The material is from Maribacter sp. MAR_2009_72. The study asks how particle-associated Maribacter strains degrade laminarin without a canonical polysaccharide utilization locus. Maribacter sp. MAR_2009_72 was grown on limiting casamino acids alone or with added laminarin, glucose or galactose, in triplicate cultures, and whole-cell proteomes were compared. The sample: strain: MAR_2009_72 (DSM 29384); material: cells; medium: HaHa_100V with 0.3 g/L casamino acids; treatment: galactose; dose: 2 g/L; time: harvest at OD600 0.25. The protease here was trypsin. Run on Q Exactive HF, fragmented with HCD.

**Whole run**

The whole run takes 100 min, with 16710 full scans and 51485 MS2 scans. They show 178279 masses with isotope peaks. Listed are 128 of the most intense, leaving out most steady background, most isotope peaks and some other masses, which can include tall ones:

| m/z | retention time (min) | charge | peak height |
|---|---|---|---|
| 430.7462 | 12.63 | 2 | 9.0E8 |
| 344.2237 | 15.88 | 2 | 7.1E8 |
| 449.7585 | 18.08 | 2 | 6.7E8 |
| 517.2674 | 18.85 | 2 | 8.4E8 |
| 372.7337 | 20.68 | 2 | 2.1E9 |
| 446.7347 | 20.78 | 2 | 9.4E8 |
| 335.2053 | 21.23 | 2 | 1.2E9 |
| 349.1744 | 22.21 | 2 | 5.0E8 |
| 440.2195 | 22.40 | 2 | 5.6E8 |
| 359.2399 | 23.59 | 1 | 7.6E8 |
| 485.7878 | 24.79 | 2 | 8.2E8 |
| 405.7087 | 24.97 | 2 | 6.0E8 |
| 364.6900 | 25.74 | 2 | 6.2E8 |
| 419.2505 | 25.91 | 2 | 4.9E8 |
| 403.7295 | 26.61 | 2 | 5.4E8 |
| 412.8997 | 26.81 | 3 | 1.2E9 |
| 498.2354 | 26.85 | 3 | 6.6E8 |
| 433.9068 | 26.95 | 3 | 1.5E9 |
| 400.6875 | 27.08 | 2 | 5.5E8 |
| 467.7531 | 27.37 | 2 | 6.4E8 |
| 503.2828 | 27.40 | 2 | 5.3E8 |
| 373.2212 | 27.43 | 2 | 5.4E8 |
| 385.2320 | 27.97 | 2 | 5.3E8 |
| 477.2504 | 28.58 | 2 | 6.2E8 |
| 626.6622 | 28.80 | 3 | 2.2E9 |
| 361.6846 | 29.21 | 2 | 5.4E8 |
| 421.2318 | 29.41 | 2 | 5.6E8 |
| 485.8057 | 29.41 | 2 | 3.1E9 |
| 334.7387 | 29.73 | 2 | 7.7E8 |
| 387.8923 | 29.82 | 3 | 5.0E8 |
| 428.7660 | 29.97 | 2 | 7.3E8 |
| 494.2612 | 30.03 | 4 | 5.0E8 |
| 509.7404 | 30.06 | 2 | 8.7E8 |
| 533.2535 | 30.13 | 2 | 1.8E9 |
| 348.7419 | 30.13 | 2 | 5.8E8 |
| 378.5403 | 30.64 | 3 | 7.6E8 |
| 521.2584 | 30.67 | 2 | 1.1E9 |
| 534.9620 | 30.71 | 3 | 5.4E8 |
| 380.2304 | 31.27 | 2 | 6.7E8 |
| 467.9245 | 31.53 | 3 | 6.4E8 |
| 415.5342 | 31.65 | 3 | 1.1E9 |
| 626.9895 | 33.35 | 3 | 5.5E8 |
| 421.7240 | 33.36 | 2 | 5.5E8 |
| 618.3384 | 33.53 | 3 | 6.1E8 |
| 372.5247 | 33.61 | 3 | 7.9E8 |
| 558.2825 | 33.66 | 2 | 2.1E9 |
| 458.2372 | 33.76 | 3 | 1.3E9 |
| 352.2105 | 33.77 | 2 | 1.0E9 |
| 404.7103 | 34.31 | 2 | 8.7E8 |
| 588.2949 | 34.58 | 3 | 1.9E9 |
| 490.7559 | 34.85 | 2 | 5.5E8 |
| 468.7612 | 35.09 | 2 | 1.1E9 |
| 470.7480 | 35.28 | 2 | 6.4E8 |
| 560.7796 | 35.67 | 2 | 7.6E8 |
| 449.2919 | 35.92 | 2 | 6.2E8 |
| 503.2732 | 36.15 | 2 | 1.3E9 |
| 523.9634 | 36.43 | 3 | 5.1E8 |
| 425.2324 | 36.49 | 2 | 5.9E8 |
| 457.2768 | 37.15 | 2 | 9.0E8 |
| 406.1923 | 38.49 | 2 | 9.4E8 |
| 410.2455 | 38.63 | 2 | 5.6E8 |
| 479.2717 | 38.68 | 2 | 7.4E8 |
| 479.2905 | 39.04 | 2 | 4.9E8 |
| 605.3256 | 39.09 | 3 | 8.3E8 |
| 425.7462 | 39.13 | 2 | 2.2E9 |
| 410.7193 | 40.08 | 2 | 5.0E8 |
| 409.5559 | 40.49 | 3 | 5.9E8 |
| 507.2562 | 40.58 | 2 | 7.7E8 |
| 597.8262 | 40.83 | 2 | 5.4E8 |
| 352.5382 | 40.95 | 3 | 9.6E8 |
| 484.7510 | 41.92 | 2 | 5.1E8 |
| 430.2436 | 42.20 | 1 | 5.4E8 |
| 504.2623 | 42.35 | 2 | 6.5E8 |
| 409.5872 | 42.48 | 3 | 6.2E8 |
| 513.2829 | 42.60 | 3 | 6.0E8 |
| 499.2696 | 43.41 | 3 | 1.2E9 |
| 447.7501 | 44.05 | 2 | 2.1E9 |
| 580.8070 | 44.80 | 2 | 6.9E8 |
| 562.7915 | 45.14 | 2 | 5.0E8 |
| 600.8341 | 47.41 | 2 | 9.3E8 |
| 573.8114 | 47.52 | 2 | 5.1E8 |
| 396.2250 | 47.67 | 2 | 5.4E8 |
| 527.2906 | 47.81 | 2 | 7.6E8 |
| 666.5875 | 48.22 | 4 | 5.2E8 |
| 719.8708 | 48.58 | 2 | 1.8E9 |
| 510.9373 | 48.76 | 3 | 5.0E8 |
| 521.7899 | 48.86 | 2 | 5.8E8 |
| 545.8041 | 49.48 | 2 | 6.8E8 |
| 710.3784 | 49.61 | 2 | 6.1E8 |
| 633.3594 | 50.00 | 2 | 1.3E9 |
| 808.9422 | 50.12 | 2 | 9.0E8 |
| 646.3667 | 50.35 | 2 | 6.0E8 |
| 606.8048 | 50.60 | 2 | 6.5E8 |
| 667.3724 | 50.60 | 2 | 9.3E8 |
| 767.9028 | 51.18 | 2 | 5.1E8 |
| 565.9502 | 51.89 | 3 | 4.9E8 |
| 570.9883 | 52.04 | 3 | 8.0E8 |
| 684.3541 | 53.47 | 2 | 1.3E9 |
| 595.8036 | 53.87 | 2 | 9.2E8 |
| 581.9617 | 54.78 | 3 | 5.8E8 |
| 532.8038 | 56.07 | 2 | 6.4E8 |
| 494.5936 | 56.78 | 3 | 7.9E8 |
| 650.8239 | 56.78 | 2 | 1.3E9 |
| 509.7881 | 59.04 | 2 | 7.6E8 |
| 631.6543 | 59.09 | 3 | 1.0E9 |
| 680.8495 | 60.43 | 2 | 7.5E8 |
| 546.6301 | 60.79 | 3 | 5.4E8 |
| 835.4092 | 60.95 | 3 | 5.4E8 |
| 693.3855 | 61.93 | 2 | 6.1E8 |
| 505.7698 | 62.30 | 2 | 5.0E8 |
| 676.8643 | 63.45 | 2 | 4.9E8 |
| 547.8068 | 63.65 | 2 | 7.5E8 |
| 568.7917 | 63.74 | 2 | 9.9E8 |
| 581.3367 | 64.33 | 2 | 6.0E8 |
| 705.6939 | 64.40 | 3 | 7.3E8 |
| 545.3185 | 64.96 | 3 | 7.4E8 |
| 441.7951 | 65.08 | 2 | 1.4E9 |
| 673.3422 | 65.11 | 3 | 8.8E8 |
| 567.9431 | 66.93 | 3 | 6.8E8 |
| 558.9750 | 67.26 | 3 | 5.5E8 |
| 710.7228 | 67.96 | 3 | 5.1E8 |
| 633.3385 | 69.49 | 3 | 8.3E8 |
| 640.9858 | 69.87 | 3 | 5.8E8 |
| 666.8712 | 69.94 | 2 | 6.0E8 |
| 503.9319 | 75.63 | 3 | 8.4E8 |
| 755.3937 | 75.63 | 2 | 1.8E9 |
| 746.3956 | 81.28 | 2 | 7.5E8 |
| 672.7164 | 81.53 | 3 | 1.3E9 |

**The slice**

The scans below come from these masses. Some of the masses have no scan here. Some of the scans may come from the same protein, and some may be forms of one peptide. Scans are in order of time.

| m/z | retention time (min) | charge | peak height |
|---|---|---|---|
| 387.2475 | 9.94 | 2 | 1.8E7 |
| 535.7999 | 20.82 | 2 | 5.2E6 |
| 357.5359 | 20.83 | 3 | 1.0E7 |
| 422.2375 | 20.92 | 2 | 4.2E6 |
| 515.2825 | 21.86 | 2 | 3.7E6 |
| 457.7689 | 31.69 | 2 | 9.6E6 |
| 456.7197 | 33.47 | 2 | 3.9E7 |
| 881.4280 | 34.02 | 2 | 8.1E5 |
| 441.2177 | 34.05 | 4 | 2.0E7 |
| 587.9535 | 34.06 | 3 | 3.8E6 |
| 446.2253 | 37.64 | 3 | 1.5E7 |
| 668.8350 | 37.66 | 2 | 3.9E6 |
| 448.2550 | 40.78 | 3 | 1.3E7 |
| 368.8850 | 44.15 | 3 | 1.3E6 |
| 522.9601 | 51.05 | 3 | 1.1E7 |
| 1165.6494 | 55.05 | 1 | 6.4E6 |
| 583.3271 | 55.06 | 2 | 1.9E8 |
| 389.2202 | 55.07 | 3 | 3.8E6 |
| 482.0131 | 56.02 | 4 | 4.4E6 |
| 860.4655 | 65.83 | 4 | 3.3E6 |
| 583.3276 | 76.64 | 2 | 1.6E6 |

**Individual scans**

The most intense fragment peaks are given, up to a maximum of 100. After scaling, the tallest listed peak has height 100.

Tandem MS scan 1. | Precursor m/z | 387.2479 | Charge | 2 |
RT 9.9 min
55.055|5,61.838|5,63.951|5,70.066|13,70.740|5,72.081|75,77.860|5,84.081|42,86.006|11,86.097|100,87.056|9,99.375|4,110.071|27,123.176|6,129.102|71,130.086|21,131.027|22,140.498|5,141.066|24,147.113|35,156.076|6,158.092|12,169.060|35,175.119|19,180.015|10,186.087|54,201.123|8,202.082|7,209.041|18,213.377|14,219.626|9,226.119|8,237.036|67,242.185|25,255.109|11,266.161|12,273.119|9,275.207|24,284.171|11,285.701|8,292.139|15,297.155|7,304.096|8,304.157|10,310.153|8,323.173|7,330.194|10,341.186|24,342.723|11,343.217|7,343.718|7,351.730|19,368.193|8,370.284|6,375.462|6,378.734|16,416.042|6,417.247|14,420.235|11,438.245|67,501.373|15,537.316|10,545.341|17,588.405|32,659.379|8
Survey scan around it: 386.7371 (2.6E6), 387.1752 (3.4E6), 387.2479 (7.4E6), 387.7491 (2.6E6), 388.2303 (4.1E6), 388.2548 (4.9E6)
Sequence: ANSILKK
Confidence: 75%
Also possible: something unlisted [25%]
Protein: Arylsulfatase (V1I91_17140, A0ABU7IZ26, Maribacter cobaltidurans), if the peptide is right
Peak labels:
m/z 84.081: immonium K-NH3
m/z 86.097: immonium L/I
m/z 87.056: immonium N
m/z 129.102: y(1)-H2O
m/z 130.086: y(1)-NH3
m/z 147.113: y(1)
m/z 158.092: a(2)
m/z 169.060: b(2)-NH3
m/z 186.087: b(2)
m/z 255.109: b(3)-H2O
m/z 273.119: b(3)
m/z 275.207: y(2)
m/z 285.701: y(5)-H2O 2+
m/z 342.723: y(6)-H2O 2+
m/z 343.217: y(6)-NH3 2+
m/z 351.730: y(6) 2+
m/z 368.193: b(4)-H2O
m/z 378.734: precursor-NH3 2+
m/z 501.373: y(4)
m/z 588.405: y(5)

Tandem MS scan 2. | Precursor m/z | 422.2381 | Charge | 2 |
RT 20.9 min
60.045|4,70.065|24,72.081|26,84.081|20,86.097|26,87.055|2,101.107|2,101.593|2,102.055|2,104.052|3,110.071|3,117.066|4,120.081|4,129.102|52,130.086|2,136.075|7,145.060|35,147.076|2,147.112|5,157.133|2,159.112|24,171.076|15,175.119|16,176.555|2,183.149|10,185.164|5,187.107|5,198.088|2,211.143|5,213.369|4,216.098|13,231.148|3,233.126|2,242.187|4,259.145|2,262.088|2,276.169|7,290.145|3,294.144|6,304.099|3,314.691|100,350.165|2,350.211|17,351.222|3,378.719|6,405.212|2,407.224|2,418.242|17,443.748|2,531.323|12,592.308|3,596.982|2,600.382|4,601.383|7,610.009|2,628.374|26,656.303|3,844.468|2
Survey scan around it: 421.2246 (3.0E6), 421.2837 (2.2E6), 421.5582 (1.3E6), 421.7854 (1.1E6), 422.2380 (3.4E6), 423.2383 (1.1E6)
Sequence: SGAPLKDR
Confidence: 99%
Also possible: none
Protein: Dihydroorotate dehydrogenase (quinone) (pyrD, A0ABY0ULW7, Maribacter dokdonensis)
Peak labels:
m/z 60.045: a(1)
m/z 70.065: immonium P
m/z 84.081: immonium K-NH3
m/z 86.097: immonium L/I
m/z 101.107: immonium K
m/z 117.066: a(2)
m/z 145.060: b(2)
m/z 175.119: y(1)
m/z 183.149: internal PL-CO
m/z 198.088: b(3)-H2O
m/z 211.143: internal PL
m/z 216.098: b(3)
m/z 242.187: internal LK
m/z 290.145: y(2)
m/z 314.691: y(5) 2+
m/z 350.211: y(6) 2+
m/z 378.719: y(7) 2+
m/z 418.242: y(3)
m/z 531.323: y(4)
m/z 628.374: y(5)

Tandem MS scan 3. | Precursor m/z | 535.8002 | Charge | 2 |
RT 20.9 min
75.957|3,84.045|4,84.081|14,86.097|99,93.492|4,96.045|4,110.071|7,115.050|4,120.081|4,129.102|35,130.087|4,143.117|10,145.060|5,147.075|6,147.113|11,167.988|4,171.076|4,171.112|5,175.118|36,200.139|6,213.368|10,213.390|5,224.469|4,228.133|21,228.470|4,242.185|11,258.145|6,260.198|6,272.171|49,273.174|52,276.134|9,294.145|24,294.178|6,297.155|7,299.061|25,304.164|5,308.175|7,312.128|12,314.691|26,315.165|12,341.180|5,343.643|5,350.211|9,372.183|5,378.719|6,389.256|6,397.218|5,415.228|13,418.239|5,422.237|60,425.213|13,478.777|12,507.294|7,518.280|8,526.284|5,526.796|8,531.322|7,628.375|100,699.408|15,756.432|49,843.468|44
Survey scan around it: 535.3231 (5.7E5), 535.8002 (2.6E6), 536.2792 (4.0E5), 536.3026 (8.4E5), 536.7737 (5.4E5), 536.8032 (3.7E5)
Relative to scan 2, this peptide measures about 227.12 Da heavier. The peaks in common include that scan's y(1), y(3), y(4), y(5), y(5) 2+, y(6) 2+ and y(7) 2+. Shifted by that mass: scan 2's b(2) to 372.183 (b(5) here).
Sequence: GGLSGAPLKDR
Confidence: 99%
Also possible: none
Protein: Dihydroorotate dehydrogenase (quinone) (pyrD, A0ABY0ULW7, Maribacter dokdonensis)
Peak labels:
m/z 84.081: immonium K-NH3
m/z 86.097: immonium L/I
m/z 115.050: b(2)
m/z 143.117: internal GL-CO
m/z 145.060: internal SG
m/z 171.112: internal GL
m/z 175.118: y(1)
m/z 200.139: a(3)
m/z 228.133: b(3)
m/z 242.185: internal LK
m/z 258.145: internal GLS
m/z 297.155: b(4)-H2O
m/z 314.691: y(5) 2+
m/z 315.165: b(4)
m/z 350.211: y(6) 2+
m/z 372.183: b(5)
m/z 378.719: y(7) 2+
m/z 418.239: y(3)
m/z 422.237: y(8) 2+
m/z 425.213: b(6)-H2O
m/z 478.777: y(9) 2+
m/z 526.796: precursor-H2O 2+
m/z 531.322: y(4)
m/z 628.375: y(5)
m/z 699.408: y(6)
m/z 756.432: y(7)
m/z 843.468: y(8)

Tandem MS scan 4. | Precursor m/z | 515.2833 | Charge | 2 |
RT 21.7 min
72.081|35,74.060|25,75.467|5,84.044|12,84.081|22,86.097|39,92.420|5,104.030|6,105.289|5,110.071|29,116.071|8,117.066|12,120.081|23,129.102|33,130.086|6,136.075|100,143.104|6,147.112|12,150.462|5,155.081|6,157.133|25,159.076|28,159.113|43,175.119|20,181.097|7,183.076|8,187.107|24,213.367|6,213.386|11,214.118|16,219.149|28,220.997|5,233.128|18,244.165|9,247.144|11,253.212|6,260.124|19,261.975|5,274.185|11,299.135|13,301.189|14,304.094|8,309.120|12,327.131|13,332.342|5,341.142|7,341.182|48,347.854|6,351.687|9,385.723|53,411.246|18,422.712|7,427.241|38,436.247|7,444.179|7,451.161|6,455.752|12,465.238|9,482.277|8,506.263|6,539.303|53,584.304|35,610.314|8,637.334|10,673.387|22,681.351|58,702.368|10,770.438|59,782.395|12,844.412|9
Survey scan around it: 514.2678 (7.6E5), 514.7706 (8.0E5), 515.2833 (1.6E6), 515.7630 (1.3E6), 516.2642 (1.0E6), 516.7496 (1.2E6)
Sequence: TGTPSTALGPK
Confidence: 85%
Also possible: something unlisted [15%]
Peak labels:
m/z 74.060: a(1)
m/z 84.081: immonium K-NH3
m/z 86.097: immonium L/I
m/z 129.102: y(1)-H2O
m/z 130.086: y(1)-NH3
m/z 147.112: y(1)
m/z 159.076: b(2)
m/z 244.165: y(2)
m/z 260.124: b(3)
m/z 301.189: y(3)
m/z 385.723: y(8) 2+
m/z 427.241: y(9)-H2O 2+
m/z 436.247: y(9) 2+
m/z 455.752: y(10)-H2O 2+
m/z 673.387: y(7)
m/z 770.438: y(8)

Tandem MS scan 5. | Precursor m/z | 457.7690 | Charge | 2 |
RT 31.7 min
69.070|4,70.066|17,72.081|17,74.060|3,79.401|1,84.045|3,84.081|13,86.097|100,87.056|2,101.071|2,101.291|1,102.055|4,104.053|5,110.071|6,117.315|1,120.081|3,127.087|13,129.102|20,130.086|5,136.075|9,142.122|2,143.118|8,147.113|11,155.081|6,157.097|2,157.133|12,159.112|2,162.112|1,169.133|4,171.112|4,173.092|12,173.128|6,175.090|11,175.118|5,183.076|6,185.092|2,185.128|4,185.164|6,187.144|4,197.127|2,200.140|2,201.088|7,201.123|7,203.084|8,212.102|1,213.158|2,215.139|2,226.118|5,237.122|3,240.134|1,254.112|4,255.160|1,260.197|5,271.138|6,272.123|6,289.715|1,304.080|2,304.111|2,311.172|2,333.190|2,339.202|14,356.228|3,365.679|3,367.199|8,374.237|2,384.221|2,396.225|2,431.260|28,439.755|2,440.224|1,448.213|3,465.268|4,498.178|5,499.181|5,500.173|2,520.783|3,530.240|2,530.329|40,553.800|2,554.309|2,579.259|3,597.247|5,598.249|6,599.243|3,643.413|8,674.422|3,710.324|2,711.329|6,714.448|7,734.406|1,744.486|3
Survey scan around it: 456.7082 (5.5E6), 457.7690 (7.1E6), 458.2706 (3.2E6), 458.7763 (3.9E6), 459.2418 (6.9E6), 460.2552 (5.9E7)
Sequence: EAAIVGNLK
Confidence: 99%
Also possible: none
Protein: Magnesium chelatase (CJ263_20775, A0A223VAT2, Maribacter cobaltidurans)
Peak labels:
m/z 72.081: immonium V
m/z 84.045: immonium E-H2O
m/z 84.081: immonium K-NH3
m/z 86.097: immonium L/I
m/z 87.056: immonium N
m/z 102.055: a(1)
m/z 129.102: y(1)-H2O
m/z 130.086: y(1)-NH3
m/z 147.113: y(1)
m/z 157.097: internal VG
m/z 157.133: internal AI-CO
m/z 173.092: a(2)
m/z 183.076: b(2)-H2O
m/z 185.128: internal AI
m/z 185.164: internal IV-CO
m/z 201.088: b(2)
m/z 213.158: internal IV
m/z 254.112: b(3)-H2O
m/z 260.197: y(2)
m/z 271.138: internal VGN
m/z 272.123: b(3)
m/z 356.228: y(3)-H2O
m/z 367.199: b(4)-H2O
m/z 374.237: y(3)
m/z 384.221: internal IVGN
m/z 431.260: y(4)
m/z 530.329: y(5)
m/z 643.413: y(6)
m/z 714.448: y(7)

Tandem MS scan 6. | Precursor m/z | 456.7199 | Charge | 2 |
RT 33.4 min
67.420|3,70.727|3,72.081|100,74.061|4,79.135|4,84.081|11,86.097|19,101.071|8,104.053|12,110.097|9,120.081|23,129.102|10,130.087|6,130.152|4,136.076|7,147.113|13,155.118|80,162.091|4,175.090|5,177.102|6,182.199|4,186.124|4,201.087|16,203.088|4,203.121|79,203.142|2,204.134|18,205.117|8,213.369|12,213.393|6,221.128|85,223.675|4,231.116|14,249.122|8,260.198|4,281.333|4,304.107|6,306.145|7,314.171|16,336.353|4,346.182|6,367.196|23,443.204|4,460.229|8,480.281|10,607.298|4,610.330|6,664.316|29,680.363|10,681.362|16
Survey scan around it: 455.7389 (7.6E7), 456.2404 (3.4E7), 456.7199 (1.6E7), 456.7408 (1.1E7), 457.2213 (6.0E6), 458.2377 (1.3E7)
Sequence: TFGFNGGGR
Confidence: 75%
Also possible: something unlisted [25%]
Peak labels:
m/z 74.061: a(1)
m/z 120.081: immonium F
m/z 221.128: a(2)
m/z 231.116: b(2)-H2O
m/z 249.122: b(2)
m/z 306.145: b(3)
m/z 346.182: y(4)
m/z 443.204: y(5)-NH3
m/z 460.229: y(5)
m/z 607.298: y(6)
m/z 664.316: y(7)

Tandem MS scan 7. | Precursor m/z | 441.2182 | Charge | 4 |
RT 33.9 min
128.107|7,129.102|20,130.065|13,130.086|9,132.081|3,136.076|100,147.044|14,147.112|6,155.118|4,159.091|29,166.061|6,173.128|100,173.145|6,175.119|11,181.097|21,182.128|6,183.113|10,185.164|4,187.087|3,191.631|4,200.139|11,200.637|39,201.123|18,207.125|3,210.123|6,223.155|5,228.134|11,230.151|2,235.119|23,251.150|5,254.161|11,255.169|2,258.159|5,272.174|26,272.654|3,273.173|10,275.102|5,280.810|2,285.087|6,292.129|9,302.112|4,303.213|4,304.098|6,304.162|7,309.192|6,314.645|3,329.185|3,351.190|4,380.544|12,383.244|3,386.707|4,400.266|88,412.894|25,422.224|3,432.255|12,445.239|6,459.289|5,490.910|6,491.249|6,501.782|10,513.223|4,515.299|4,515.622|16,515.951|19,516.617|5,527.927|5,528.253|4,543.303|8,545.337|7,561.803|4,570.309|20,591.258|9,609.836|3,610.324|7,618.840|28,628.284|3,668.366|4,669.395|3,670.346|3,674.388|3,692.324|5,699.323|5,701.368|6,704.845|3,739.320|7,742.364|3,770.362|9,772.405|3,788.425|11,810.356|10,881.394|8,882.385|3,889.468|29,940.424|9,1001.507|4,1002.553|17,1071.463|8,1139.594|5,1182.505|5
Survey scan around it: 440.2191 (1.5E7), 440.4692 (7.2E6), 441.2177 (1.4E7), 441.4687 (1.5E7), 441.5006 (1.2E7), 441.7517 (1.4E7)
Sequence: YQMNRPEAAWDPRK
Confidence: 99%
Also possible: none
Peak labels:
m/z 129.102: y(1)-H2O
m/z 130.086: y(1)-NH3
m/z 136.076: immonium Y
m/z 147.112: y(1)
m/z 159.091: immonium W
m/z 200.637: y(3) 2+
m/z 275.102: b(2)-NH3
m/z 292.129: b(2)
m/z 303.213: y(2)
m/z 351.190: y(5) 2+
m/z 383.244: y(3)-NH3
m/z 386.707: y(6) 2+
m/z 400.266: y(3)
m/z 422.224: y(7) 2+
m/z 490.910: y(12) 3+
m/z 515.299: y(4)
m/z 670.346: y(11) 2+
m/z 701.368: y(5)
m/z 772.405: y(6)
Likely co-fragmented peptide: TVQVVPHITNEIKER (4+), giving y(1) 175.119, b(2) 201.123, y(2) 304.162, y(3) 432.255, y(4) 545.337, y(6) 788.425, y(7) 889.468, y(8) 1002.553

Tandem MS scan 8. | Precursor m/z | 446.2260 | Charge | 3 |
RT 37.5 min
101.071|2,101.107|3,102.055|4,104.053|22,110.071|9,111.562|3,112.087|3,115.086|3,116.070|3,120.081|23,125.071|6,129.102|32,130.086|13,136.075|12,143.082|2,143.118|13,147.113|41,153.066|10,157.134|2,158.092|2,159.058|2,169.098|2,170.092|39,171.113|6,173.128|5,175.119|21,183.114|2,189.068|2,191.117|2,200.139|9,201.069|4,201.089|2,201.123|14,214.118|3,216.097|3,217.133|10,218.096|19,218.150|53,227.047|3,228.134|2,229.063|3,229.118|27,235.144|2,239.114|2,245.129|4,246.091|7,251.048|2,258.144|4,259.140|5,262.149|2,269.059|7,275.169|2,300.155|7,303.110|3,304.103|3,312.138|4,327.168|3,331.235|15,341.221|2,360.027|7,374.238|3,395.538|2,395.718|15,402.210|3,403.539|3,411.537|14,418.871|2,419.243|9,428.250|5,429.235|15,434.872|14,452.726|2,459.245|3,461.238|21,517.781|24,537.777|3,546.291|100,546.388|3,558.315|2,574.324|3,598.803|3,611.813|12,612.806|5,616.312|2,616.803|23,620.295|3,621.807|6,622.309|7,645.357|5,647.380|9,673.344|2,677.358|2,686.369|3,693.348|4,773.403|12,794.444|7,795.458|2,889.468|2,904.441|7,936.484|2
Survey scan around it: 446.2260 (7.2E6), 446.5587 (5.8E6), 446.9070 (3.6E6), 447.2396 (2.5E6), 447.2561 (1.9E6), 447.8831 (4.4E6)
Sequence: NMGLMSQRPFR
Confidence: 99%
Also possible: none
Protein: Magnesium chelatase (CJ263_20775, A0A223VAT2, Maribacter cobaltidurans)
Peak labels:
m/z 101.071: immonium Q
m/z 104.053: immonium M
m/z 112.087: immonium R-NH3
m/z 120.081: immonium F
m/z 158.092: y(1)-NH3
m/z 175.119: y(1)
m/z 218.096: a(2)
m/z 229.063: b(2)-NH3
m/z 246.091: b(2)
m/z 303.110: b(3)
m/z 395.718: y(6) 2+
m/z 402.210: y(3)-NH3
m/z 419.243: y(3)
m/z 452.726: y(7)-NH3 2+
m/z 461.238: y(7) 2+
m/z 517.781: y(8) 2+
m/z 537.777: y(9)-NH3 2+
m/z 546.291: y(9) 2+
m/z 558.315: y(4)-NH3
m/z 611.813: y(10) 2+
m/z 686.369: y(5)-NH3
m/z 773.403: y(6)-NH3
m/z 904.441: y(7)-NH3

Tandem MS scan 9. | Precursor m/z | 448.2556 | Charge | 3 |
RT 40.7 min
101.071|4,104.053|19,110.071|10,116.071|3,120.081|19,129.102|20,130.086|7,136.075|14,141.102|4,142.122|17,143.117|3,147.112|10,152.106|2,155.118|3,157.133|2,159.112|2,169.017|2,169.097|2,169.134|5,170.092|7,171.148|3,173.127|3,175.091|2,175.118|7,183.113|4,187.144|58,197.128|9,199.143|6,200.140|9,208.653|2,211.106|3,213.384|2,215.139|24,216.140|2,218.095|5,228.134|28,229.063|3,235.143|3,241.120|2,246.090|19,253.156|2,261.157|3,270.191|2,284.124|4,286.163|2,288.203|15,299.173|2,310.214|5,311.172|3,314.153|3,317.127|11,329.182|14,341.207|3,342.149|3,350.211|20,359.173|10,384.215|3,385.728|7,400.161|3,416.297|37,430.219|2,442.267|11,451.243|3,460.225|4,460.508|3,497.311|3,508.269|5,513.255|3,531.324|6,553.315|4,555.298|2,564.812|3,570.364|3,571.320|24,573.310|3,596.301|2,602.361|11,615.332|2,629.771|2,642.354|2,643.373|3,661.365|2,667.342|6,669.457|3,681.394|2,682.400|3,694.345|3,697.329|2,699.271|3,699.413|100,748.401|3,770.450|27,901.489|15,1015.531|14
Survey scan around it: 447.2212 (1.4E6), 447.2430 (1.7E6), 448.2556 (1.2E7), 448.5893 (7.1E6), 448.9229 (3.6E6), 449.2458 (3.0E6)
Sequence: ITINMAPADLRK
Confidence: 99%
Also possible: none
Protein: Magnesium chelatase (CJ263_20775, A0A223VAT2, Maribacter cobaltidurans)
Peak labels:
m/z 104.053: immonium M
m/z 129.102: y(1)-H2O
m/z 130.086: y(1)-NH3
m/z 141.102: internal AP-CO
m/z 147.112: y(1)
m/z 169.097: internal AP
m/z 187.144: a(2)
m/z 197.128: b(2)-H2O
m/z 200.140: y(3)-NH3 2+
m/z 208.653: y(3) 2+
m/z 215.139: b(2)
m/z 218.095: internal NM-CO
m/z 228.134: internal IN
m/z 246.090: internal NM
m/z 270.191: internal LR
m/z 284.124: internal PAD
m/z 310.214: b(3)-H2O
m/z 311.172: internal TIN-H2O
m/z 317.127: internal NMA
m/z 329.182: internal TIN
m/z 341.207: y(6)-H2O 2+
m/z 350.211: y(6) 2+
m/z 359.173: internal INM
m/z 385.728: y(7) 2+
m/z 416.297: y(3)
m/z 442.267: b(4)
m/z 451.243: y(8) 2+
m/z 508.269: y(9) 2+
m/z 531.324: y(4)
m/z 555.298: b(5)-H2O
m/z 564.812: y(10) 2+
m/z 573.310: b(5)
m/z 602.361: y(5)
m/z 615.332: y(11) 2+
m/z 681.394: y(6)-H2O
m/z 699.413: y(6)
m/z 770.450: y(7)
m/z 901.489: y(8)
m/z 1015.531: y(9)

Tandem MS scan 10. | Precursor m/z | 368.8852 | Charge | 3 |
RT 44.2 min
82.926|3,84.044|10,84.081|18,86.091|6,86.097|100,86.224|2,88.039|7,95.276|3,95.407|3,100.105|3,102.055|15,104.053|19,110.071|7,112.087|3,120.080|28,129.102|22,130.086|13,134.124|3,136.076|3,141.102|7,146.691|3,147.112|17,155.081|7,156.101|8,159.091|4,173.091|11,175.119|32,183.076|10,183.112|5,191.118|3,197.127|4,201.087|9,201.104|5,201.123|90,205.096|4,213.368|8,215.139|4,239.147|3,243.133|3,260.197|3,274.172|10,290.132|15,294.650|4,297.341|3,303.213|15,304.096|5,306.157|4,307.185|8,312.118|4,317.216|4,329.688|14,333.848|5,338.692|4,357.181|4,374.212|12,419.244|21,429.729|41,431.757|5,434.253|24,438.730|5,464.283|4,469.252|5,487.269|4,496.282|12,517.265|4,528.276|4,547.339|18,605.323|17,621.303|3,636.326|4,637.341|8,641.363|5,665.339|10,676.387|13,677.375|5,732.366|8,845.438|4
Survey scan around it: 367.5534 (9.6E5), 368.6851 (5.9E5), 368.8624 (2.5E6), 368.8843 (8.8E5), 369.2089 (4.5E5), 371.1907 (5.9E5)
Sequence: LERELFGLK
Confidence: 99%
Also possible: none
Protein: Dihydroorotate dehydrogenase (quinone) (pyrD, A0ABY0ULW7, Maribacter dokdonensis)
Peak labels:
m/z 84.044: immonium E-H2O
m/z 84.081: immonium K-NH3
m/z 86.097: immonium L/I
m/z 102.055: immonium E
m/z 112.087: immonium R-NH3
m/z 120.080: immonium F
m/z 129.102: y(1)-H2O
m/z 130.086: y(1)-NH3
m/z 147.112: y(1)
m/z 191.118: b(3)-H2O 2+
m/z 215.139: a(2)
m/z 243.133: b(2)
m/z 260.197: y(2)
m/z 317.216: y(3)
m/z 431.757: y(7) 2+
m/z 464.283: y(4)
m/z 487.269: y(8)-H2O 2+
m/z 496.282: y(8) 2+
m/z 528.276: b(4)
m/z 641.363: b(5)
m/z 845.438: b(7)

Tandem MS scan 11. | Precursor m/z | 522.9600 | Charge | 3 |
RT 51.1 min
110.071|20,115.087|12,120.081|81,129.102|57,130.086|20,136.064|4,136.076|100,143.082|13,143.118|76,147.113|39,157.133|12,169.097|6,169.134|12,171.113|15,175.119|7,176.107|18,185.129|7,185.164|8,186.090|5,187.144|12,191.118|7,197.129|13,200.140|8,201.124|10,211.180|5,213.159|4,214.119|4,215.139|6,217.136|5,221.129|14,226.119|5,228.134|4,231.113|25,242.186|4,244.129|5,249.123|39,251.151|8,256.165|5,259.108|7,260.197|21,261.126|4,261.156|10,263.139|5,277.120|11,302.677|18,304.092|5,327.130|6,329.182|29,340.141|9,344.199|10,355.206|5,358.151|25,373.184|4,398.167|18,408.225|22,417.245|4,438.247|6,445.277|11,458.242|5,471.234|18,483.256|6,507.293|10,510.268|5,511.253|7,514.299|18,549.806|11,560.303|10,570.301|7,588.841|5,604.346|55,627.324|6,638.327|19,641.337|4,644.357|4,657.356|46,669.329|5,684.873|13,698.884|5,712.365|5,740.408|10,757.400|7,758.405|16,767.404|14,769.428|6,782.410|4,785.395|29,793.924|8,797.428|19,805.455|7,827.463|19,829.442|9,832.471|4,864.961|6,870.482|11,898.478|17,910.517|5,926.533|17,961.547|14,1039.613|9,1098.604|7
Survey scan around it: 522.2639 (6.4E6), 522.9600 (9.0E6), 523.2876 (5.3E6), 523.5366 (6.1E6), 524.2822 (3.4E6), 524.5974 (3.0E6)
Sequence: GIGYHLVGLPDNAIK
Confidence: 99%
Also possible: none
Protein: Magnesium chelatase (CJ263_20775, A0A223VAT2, Maribacter cobaltidurans)
Peak labels:
m/z 110.071: immonium H
m/z 129.102: y(1)-H2O
m/z 130.086: y(1)-NH3
m/z 136.076: immonium Y
m/z 143.118: a(2)
m/z 147.113: y(1)
m/z 171.113: b(2)
m/z 200.140: a(3)
m/z 228.134: b(3)
m/z 242.186: y(2)-H2O
m/z 260.197: y(2)
m/z 327.130: internal PDN
m/z 329.182: y(6) 2+
m/z 358.151: internal GYH
m/z 373.184: b(4)-H2O
m/z 398.167: internal PDNA
m/z 445.277: y(4)
m/z 471.234: internal IGYH
m/z 511.253: internal PDNAI
m/z 560.303: y(5)
m/z 588.841: y(11) 2+
m/z 641.337: b(6)
m/z 657.356: y(6)
m/z 698.884: y(13) 2+
m/z 740.408: b(7)
m/z 797.428: b(8)
m/z 827.463: y(8)
m/z 910.517: b(9)
m/z 926.533: y(9)
m/z 1039.613: y(10)
Likely co-fragmented peptide: FTIAAAFGNVHGVYKPGNVK (4+), giving b(2) 249.123, y(4) 417.245, y(5) 514.299, y(7) 805.455, y(9) 961.547, y(10) 1098.604

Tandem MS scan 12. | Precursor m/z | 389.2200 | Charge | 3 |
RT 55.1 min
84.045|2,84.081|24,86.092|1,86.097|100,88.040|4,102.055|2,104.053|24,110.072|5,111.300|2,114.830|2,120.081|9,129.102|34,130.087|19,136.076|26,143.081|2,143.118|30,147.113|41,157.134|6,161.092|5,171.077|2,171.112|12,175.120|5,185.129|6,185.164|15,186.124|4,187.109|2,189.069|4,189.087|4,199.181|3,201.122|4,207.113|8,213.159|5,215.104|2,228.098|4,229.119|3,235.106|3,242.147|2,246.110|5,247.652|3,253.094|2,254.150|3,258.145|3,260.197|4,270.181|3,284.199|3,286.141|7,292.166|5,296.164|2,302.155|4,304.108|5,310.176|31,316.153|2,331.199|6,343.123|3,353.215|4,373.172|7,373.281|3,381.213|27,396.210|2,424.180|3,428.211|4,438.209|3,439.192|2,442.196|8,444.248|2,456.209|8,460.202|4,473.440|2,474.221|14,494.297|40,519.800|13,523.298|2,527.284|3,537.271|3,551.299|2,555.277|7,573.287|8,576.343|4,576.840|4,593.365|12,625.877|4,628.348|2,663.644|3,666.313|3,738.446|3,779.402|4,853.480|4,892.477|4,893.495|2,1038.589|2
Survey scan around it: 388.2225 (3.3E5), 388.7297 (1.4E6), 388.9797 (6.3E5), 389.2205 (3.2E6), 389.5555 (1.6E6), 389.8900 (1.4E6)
Sequence: TSGIDVVLAYK
Confidence: 99%
Also possible: none
Peak labels:
m/z 84.081: immonium K-NH3
m/z 86.097: immonium L/I
m/z 88.040: immonium D
m/z 129.102: y(1)-H2O
m/z 130.087: y(1)-NH3
m/z 136.076: immonium Y
m/z 143.118: internal GI-CO
m/z 147.113: y(1)
m/z 157.134: internal LA-CO
m/z 161.092: a(2)
m/z 171.077: b(2)-H2O
m/z 171.112: internal GI
m/z 185.129: internal LA
m/z 185.164: internal VL-CO
m/z 187.109: internal DV-CO
m/z 189.087: b(2)
m/z 201.122: internal ID-CO
m/z 207.113: internal AY-CO
m/z 213.159: internal VL
m/z 215.104: internal DV
m/z 228.098: b(3)-H2O
m/z 229.119: internal ID
m/z 235.106: internal AY
m/z 246.110: b(3)
m/z 247.652: y(4) 2+
m/z 258.145: internal SGI
m/z 284.199: internal VLA
m/z 286.141: internal GID
m/z 292.166: y(2)-H2O
m/z 310.176: y(2)
m/z 373.172: internal SGID
m/z 381.213: y(3)
m/z 456.209: b(5)-H2O
m/z 474.221: b(5)
m/z 494.297: y(4)
m/z 555.277: b(6)-H2O
m/z 573.287: b(6)
m/z 576.343: y(5)-NH3
m/z 593.365: y(5)
Likely co-fragmented peptide: MGLVIGKDHIDLLK (4+), giving b(2) 189.069, y(2) 260.197, b(3) 302.155, y(3) 373.281, y(6) 738.446, y(7) 853.480, y(9) 1038.589

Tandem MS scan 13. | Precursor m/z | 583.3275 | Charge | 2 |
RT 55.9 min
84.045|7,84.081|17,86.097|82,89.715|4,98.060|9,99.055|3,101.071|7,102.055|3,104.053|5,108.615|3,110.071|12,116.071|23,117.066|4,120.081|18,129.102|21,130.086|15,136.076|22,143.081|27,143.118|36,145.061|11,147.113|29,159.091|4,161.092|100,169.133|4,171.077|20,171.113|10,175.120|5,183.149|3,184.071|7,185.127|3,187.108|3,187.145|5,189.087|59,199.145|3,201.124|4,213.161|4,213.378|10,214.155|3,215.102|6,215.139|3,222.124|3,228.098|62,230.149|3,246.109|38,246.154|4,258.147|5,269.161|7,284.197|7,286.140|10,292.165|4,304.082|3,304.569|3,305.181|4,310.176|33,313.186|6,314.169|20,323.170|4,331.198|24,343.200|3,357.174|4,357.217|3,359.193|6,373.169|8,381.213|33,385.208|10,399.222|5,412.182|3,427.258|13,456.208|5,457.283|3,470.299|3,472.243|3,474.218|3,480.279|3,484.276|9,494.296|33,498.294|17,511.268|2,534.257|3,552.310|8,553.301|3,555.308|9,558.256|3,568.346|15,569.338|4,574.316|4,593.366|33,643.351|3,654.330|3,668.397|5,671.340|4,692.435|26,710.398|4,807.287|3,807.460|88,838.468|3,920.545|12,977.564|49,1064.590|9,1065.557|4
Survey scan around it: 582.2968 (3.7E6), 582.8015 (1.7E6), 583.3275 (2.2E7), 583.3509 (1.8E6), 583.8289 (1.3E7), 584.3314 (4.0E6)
The same neutral mass as scan 12, in a different charge state. Recurring here: scan 12's b(2), b(3), b(5), y(1), y(2), y(3), y(4) and y(5).
Sequence: TSGIDVVLAYK
Confidence: 99%
Also possible: none
Peak labels:
m/z 84.081: immonium K-NH3
m/z 86.097: immonium L/I
m/z 117.066: internal SG-CO
m/z 129.102: y(1)-H2O
m/z 130.086: y(1)-NH3
m/z 136.076: immonium Y
m/z 143.118: internal GI-CO
m/z 145.061: internal SG
m/z 147.113: y(1)
m/z 161.092: a(2)
m/z 171.077: b(2)-H2O
m/z 171.113: internal GI
m/z 185.127: internal LA
m/z 187.108: internal DV-CO
m/z 189.087: b(2)
m/z 199.145: internal VV
m/z 213.161: internal VL
m/z 215.102: internal DV
m/z 228.098: b(3)-H2O
m/z 246.109: b(3)
m/z 258.147: internal SGI
m/z 284.197: internal VLA
m/z 286.140: internal GID
m/z 292.165: y(2)-H2O
m/z 310.176: y(2)
m/z 314.169: internal DVV
m/z 331.198: a(4)
m/z 359.193: b(4)
m/z 373.169: internal SGID
m/z 381.213: y(3)
m/z 385.208: internal GIDV
m/z 427.258: internal IDVV
m/z 456.208: b(5)-H2O
m/z 474.218: b(5)
m/z 480.279: y(9)-H2O 2+
m/z 494.296: y(4)
m/z 574.316: precursor-H2O 2+
m/z 593.366: y(5)
m/z 692.435: y(6)
m/z 807.460: y(7)
m/z 838.468: b(9)-H2O
m/z 920.545: y(8)
m/z 977.564: y(9)
m/z 1064.590: y(10)

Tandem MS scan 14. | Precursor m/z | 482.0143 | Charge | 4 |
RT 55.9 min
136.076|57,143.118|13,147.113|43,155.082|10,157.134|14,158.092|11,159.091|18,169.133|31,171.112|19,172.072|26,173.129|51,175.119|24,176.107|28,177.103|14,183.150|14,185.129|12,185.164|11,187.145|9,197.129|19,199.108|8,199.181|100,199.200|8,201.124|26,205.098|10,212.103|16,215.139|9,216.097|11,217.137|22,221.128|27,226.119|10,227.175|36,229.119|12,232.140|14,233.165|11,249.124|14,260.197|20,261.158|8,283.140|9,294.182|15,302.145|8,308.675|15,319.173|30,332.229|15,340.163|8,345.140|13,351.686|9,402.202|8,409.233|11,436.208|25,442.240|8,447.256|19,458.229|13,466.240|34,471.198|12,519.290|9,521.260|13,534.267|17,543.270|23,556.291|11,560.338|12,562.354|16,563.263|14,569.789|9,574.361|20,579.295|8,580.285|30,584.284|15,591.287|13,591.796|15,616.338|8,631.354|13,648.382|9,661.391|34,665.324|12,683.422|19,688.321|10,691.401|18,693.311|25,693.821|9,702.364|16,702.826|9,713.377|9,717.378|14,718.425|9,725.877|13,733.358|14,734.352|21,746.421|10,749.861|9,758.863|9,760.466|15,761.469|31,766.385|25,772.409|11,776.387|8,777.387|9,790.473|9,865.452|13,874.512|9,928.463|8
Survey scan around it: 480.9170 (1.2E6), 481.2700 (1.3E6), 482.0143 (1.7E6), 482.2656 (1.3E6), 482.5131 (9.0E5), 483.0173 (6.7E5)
Sequence: IIFTPNQVEHWLN[+0.9840]GKK
Confidence: 98%
Also possible: none
Peak labels:
m/z 147.113: y(1)
m/z 159.091: immonium W
m/z 199.181: a(2)
m/z 227.175: b(2)
m/z 332.229: y(3)
m/z 442.240: y(7) 2+
m/z 447.256: y(4)
m/z 556.291: y(9) 2+
m/z 560.338: y(5)
m/z 725.877: y(12) 2+
m/z 746.421: y(6)
m/z 776.387: y(13) 2+

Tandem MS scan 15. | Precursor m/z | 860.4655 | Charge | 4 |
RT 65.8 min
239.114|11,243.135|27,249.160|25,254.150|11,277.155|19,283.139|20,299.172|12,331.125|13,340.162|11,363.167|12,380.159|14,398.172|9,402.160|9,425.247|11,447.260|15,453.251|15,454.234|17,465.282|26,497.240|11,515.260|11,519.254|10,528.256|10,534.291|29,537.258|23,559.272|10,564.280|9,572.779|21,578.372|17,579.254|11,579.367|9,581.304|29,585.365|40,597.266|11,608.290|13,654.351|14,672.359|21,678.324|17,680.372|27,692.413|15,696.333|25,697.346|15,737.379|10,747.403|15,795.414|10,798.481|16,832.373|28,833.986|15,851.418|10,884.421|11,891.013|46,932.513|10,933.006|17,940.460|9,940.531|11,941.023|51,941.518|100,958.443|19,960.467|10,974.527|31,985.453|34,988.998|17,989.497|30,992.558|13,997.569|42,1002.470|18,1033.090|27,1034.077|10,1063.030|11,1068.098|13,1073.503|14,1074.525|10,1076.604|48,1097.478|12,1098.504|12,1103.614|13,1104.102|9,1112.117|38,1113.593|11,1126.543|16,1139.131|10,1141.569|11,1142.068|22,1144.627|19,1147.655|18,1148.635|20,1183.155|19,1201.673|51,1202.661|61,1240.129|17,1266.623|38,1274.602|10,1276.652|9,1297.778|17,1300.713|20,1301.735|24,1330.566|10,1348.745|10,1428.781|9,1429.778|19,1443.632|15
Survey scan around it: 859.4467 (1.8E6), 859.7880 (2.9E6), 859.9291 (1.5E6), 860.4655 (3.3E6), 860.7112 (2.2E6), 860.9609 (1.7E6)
Sequence: LETQSLSQDAAAASANVNAAQVEVDKLKPLVEK as its M+1 isotope
Confidence: 99%
Also possible: none
Peak labels:
m/z 243.135: b(2)
m/z 299.172: internal AQV
m/z 331.125: internal SQD
m/z 402.160: internal SQDA
m/z 454.234: b(4)-H2O
m/z 559.272: b(5)
m/z 585.365: y(5)
m/z 654.351: b(6)-H2O
m/z 672.359: b(6)
m/z 798.481: y(14) 2+
m/z 833.986: y(15) 2+
m/z 891.013: y(16) 2+
m/z 940.531: y(17) 2+
m/z 985.453: b(9)-NH3
m/z 997.569: y(18) 2+
m/z 1002.470: b(9)
m/z 1033.090: y(19) 2+
m/z 1068.098: y(20)-NH3 2+
m/z 1073.503: b(10)
m/z 1076.604: y(20) 2+
m/z 1103.614: y(21)-NH3 2+
m/z 1112.117: y(21) 2+
m/z 1126.543: b(11)-H2O
m/z 1139.131: y(22)-NH3 2+
m/z 1147.655: y(22) 2+
m/z 1183.155: y(23) 2+
m/z 1297.778: y(11)

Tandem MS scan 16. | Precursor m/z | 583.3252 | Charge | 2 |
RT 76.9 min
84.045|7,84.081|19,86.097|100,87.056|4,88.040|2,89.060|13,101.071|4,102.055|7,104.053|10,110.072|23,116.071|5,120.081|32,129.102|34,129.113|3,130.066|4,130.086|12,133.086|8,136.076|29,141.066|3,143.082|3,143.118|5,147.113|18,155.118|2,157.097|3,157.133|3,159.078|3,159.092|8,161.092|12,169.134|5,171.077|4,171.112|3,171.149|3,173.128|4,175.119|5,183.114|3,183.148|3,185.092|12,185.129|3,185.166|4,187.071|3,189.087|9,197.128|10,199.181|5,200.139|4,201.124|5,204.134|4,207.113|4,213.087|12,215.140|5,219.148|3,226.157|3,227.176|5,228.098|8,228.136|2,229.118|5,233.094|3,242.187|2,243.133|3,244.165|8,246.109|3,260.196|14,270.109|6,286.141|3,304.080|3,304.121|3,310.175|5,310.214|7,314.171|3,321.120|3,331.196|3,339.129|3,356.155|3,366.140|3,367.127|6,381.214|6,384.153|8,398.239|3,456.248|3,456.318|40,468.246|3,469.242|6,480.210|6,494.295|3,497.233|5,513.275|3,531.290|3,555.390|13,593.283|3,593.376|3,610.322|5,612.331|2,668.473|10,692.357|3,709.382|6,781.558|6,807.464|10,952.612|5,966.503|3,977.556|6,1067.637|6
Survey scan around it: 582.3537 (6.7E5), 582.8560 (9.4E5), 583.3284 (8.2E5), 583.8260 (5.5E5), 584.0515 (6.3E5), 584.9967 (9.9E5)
The same neutral mass as scan 12, at another charge, but 22 min later. Recurring here: that scan's b(2), b(3), y(1), y(2), y(3), y(4) and y(5).
Sequence: TSGIDVVLAYK
Confidence: 99%
Also possible: none
Peak labels:
m/z 84.081: immonium K-NH3
m/z 86.097: immonium L/I
m/z 88.040: immonium D
m/z 129.102: y(1)-H2O
m/z 130.086: y(1)-NH3
m/z 136.076: immonium Y
m/z 147.113: y(1)
m/z 161.092: a(2)
m/z 171.077: b(2)-H2O
m/z 189.087: b(2)
m/z 228.098: b(3)-H2O
m/z 246.109: b(3)
m/z 286.141: internal GID
m/z 310.175: y(2)
m/z 314.171: internal DVV
m/z 381.214: y(3)
m/z 494.295: y(4)
m/z 593.376: y(5)
m/z 807.464: y(7)
m/z 977.556: y(9)

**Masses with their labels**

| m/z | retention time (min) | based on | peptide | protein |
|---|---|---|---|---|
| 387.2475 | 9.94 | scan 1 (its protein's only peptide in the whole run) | ANSILKK (uncertain) | Arylsulfatase (A0ABU7IZ26), if the peptide is right (rests on one peptide) |
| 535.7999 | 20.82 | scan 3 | GGLSGAPLKDR | pyrD |
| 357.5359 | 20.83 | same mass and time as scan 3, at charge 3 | GGLSGAPLKDR | pyrD |
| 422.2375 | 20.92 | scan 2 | SGAPLKDR | pyrD |
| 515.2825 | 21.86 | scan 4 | TGTPSTALGPK | - |
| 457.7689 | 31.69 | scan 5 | EAAIVGNLK | Magnesium chelatase (A0A223VAT2) |
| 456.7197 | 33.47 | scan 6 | TFGFNGGGR (uncertain) | - |
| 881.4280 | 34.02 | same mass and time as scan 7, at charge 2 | YQMNRPEAAWDPRK | - |
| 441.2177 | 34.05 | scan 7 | YQMNRPEAAWDPRK | - |
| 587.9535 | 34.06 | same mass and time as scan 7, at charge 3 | YQMNRPEAAWDPRK | - |
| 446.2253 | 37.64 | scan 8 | NMGLMSQRPFR | Magnesium chelatase (A0A223VAT2) |
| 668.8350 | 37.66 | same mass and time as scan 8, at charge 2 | NMGLMSQRPFR | Magnesium chelatase (A0A223VAT2) |
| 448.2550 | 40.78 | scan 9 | ITINMAPADLRK | Magnesium chelatase (A0A223VAT2) |
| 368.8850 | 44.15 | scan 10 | LERELFGLK | pyrD |
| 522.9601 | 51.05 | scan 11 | GIGYHLVGLPDNAIK | Magnesium chelatase (A0A223VAT2) |
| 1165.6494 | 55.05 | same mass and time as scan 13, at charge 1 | TSGIDVVLAYK | - |
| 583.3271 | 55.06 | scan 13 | TSGIDVVLAYK | - |
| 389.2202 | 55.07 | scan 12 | TSGIDVVLAYK | - |
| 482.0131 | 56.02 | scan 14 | IIFTPNQVEHWLN[+0.9840]GKK | - |
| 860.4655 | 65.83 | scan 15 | LETQSLSQDAAAASANVNAAQVEVDKLKPLVEK as its M+1 isotope | - |
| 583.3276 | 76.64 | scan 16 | TSGIDVVLAYK | - |

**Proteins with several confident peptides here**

- Scans 2, 3 and 10: 3 peptides of Dihydroorotate dehydrogenase (quinone) (pyrD, A0ABY0ULW7, Maribacter dokdonensis). These scans cover residues 49-57 and 269-279 of its 345 residues.
- Scans 5, 8, 9 and 11: 4 peptides of Magnesium chelatase (CJ263_20775, A0A223VAT2, Maribacter cobaltidurans). These scans cover residues 27-41, 63-74, 144-152 and 261-271 of its 511 residues.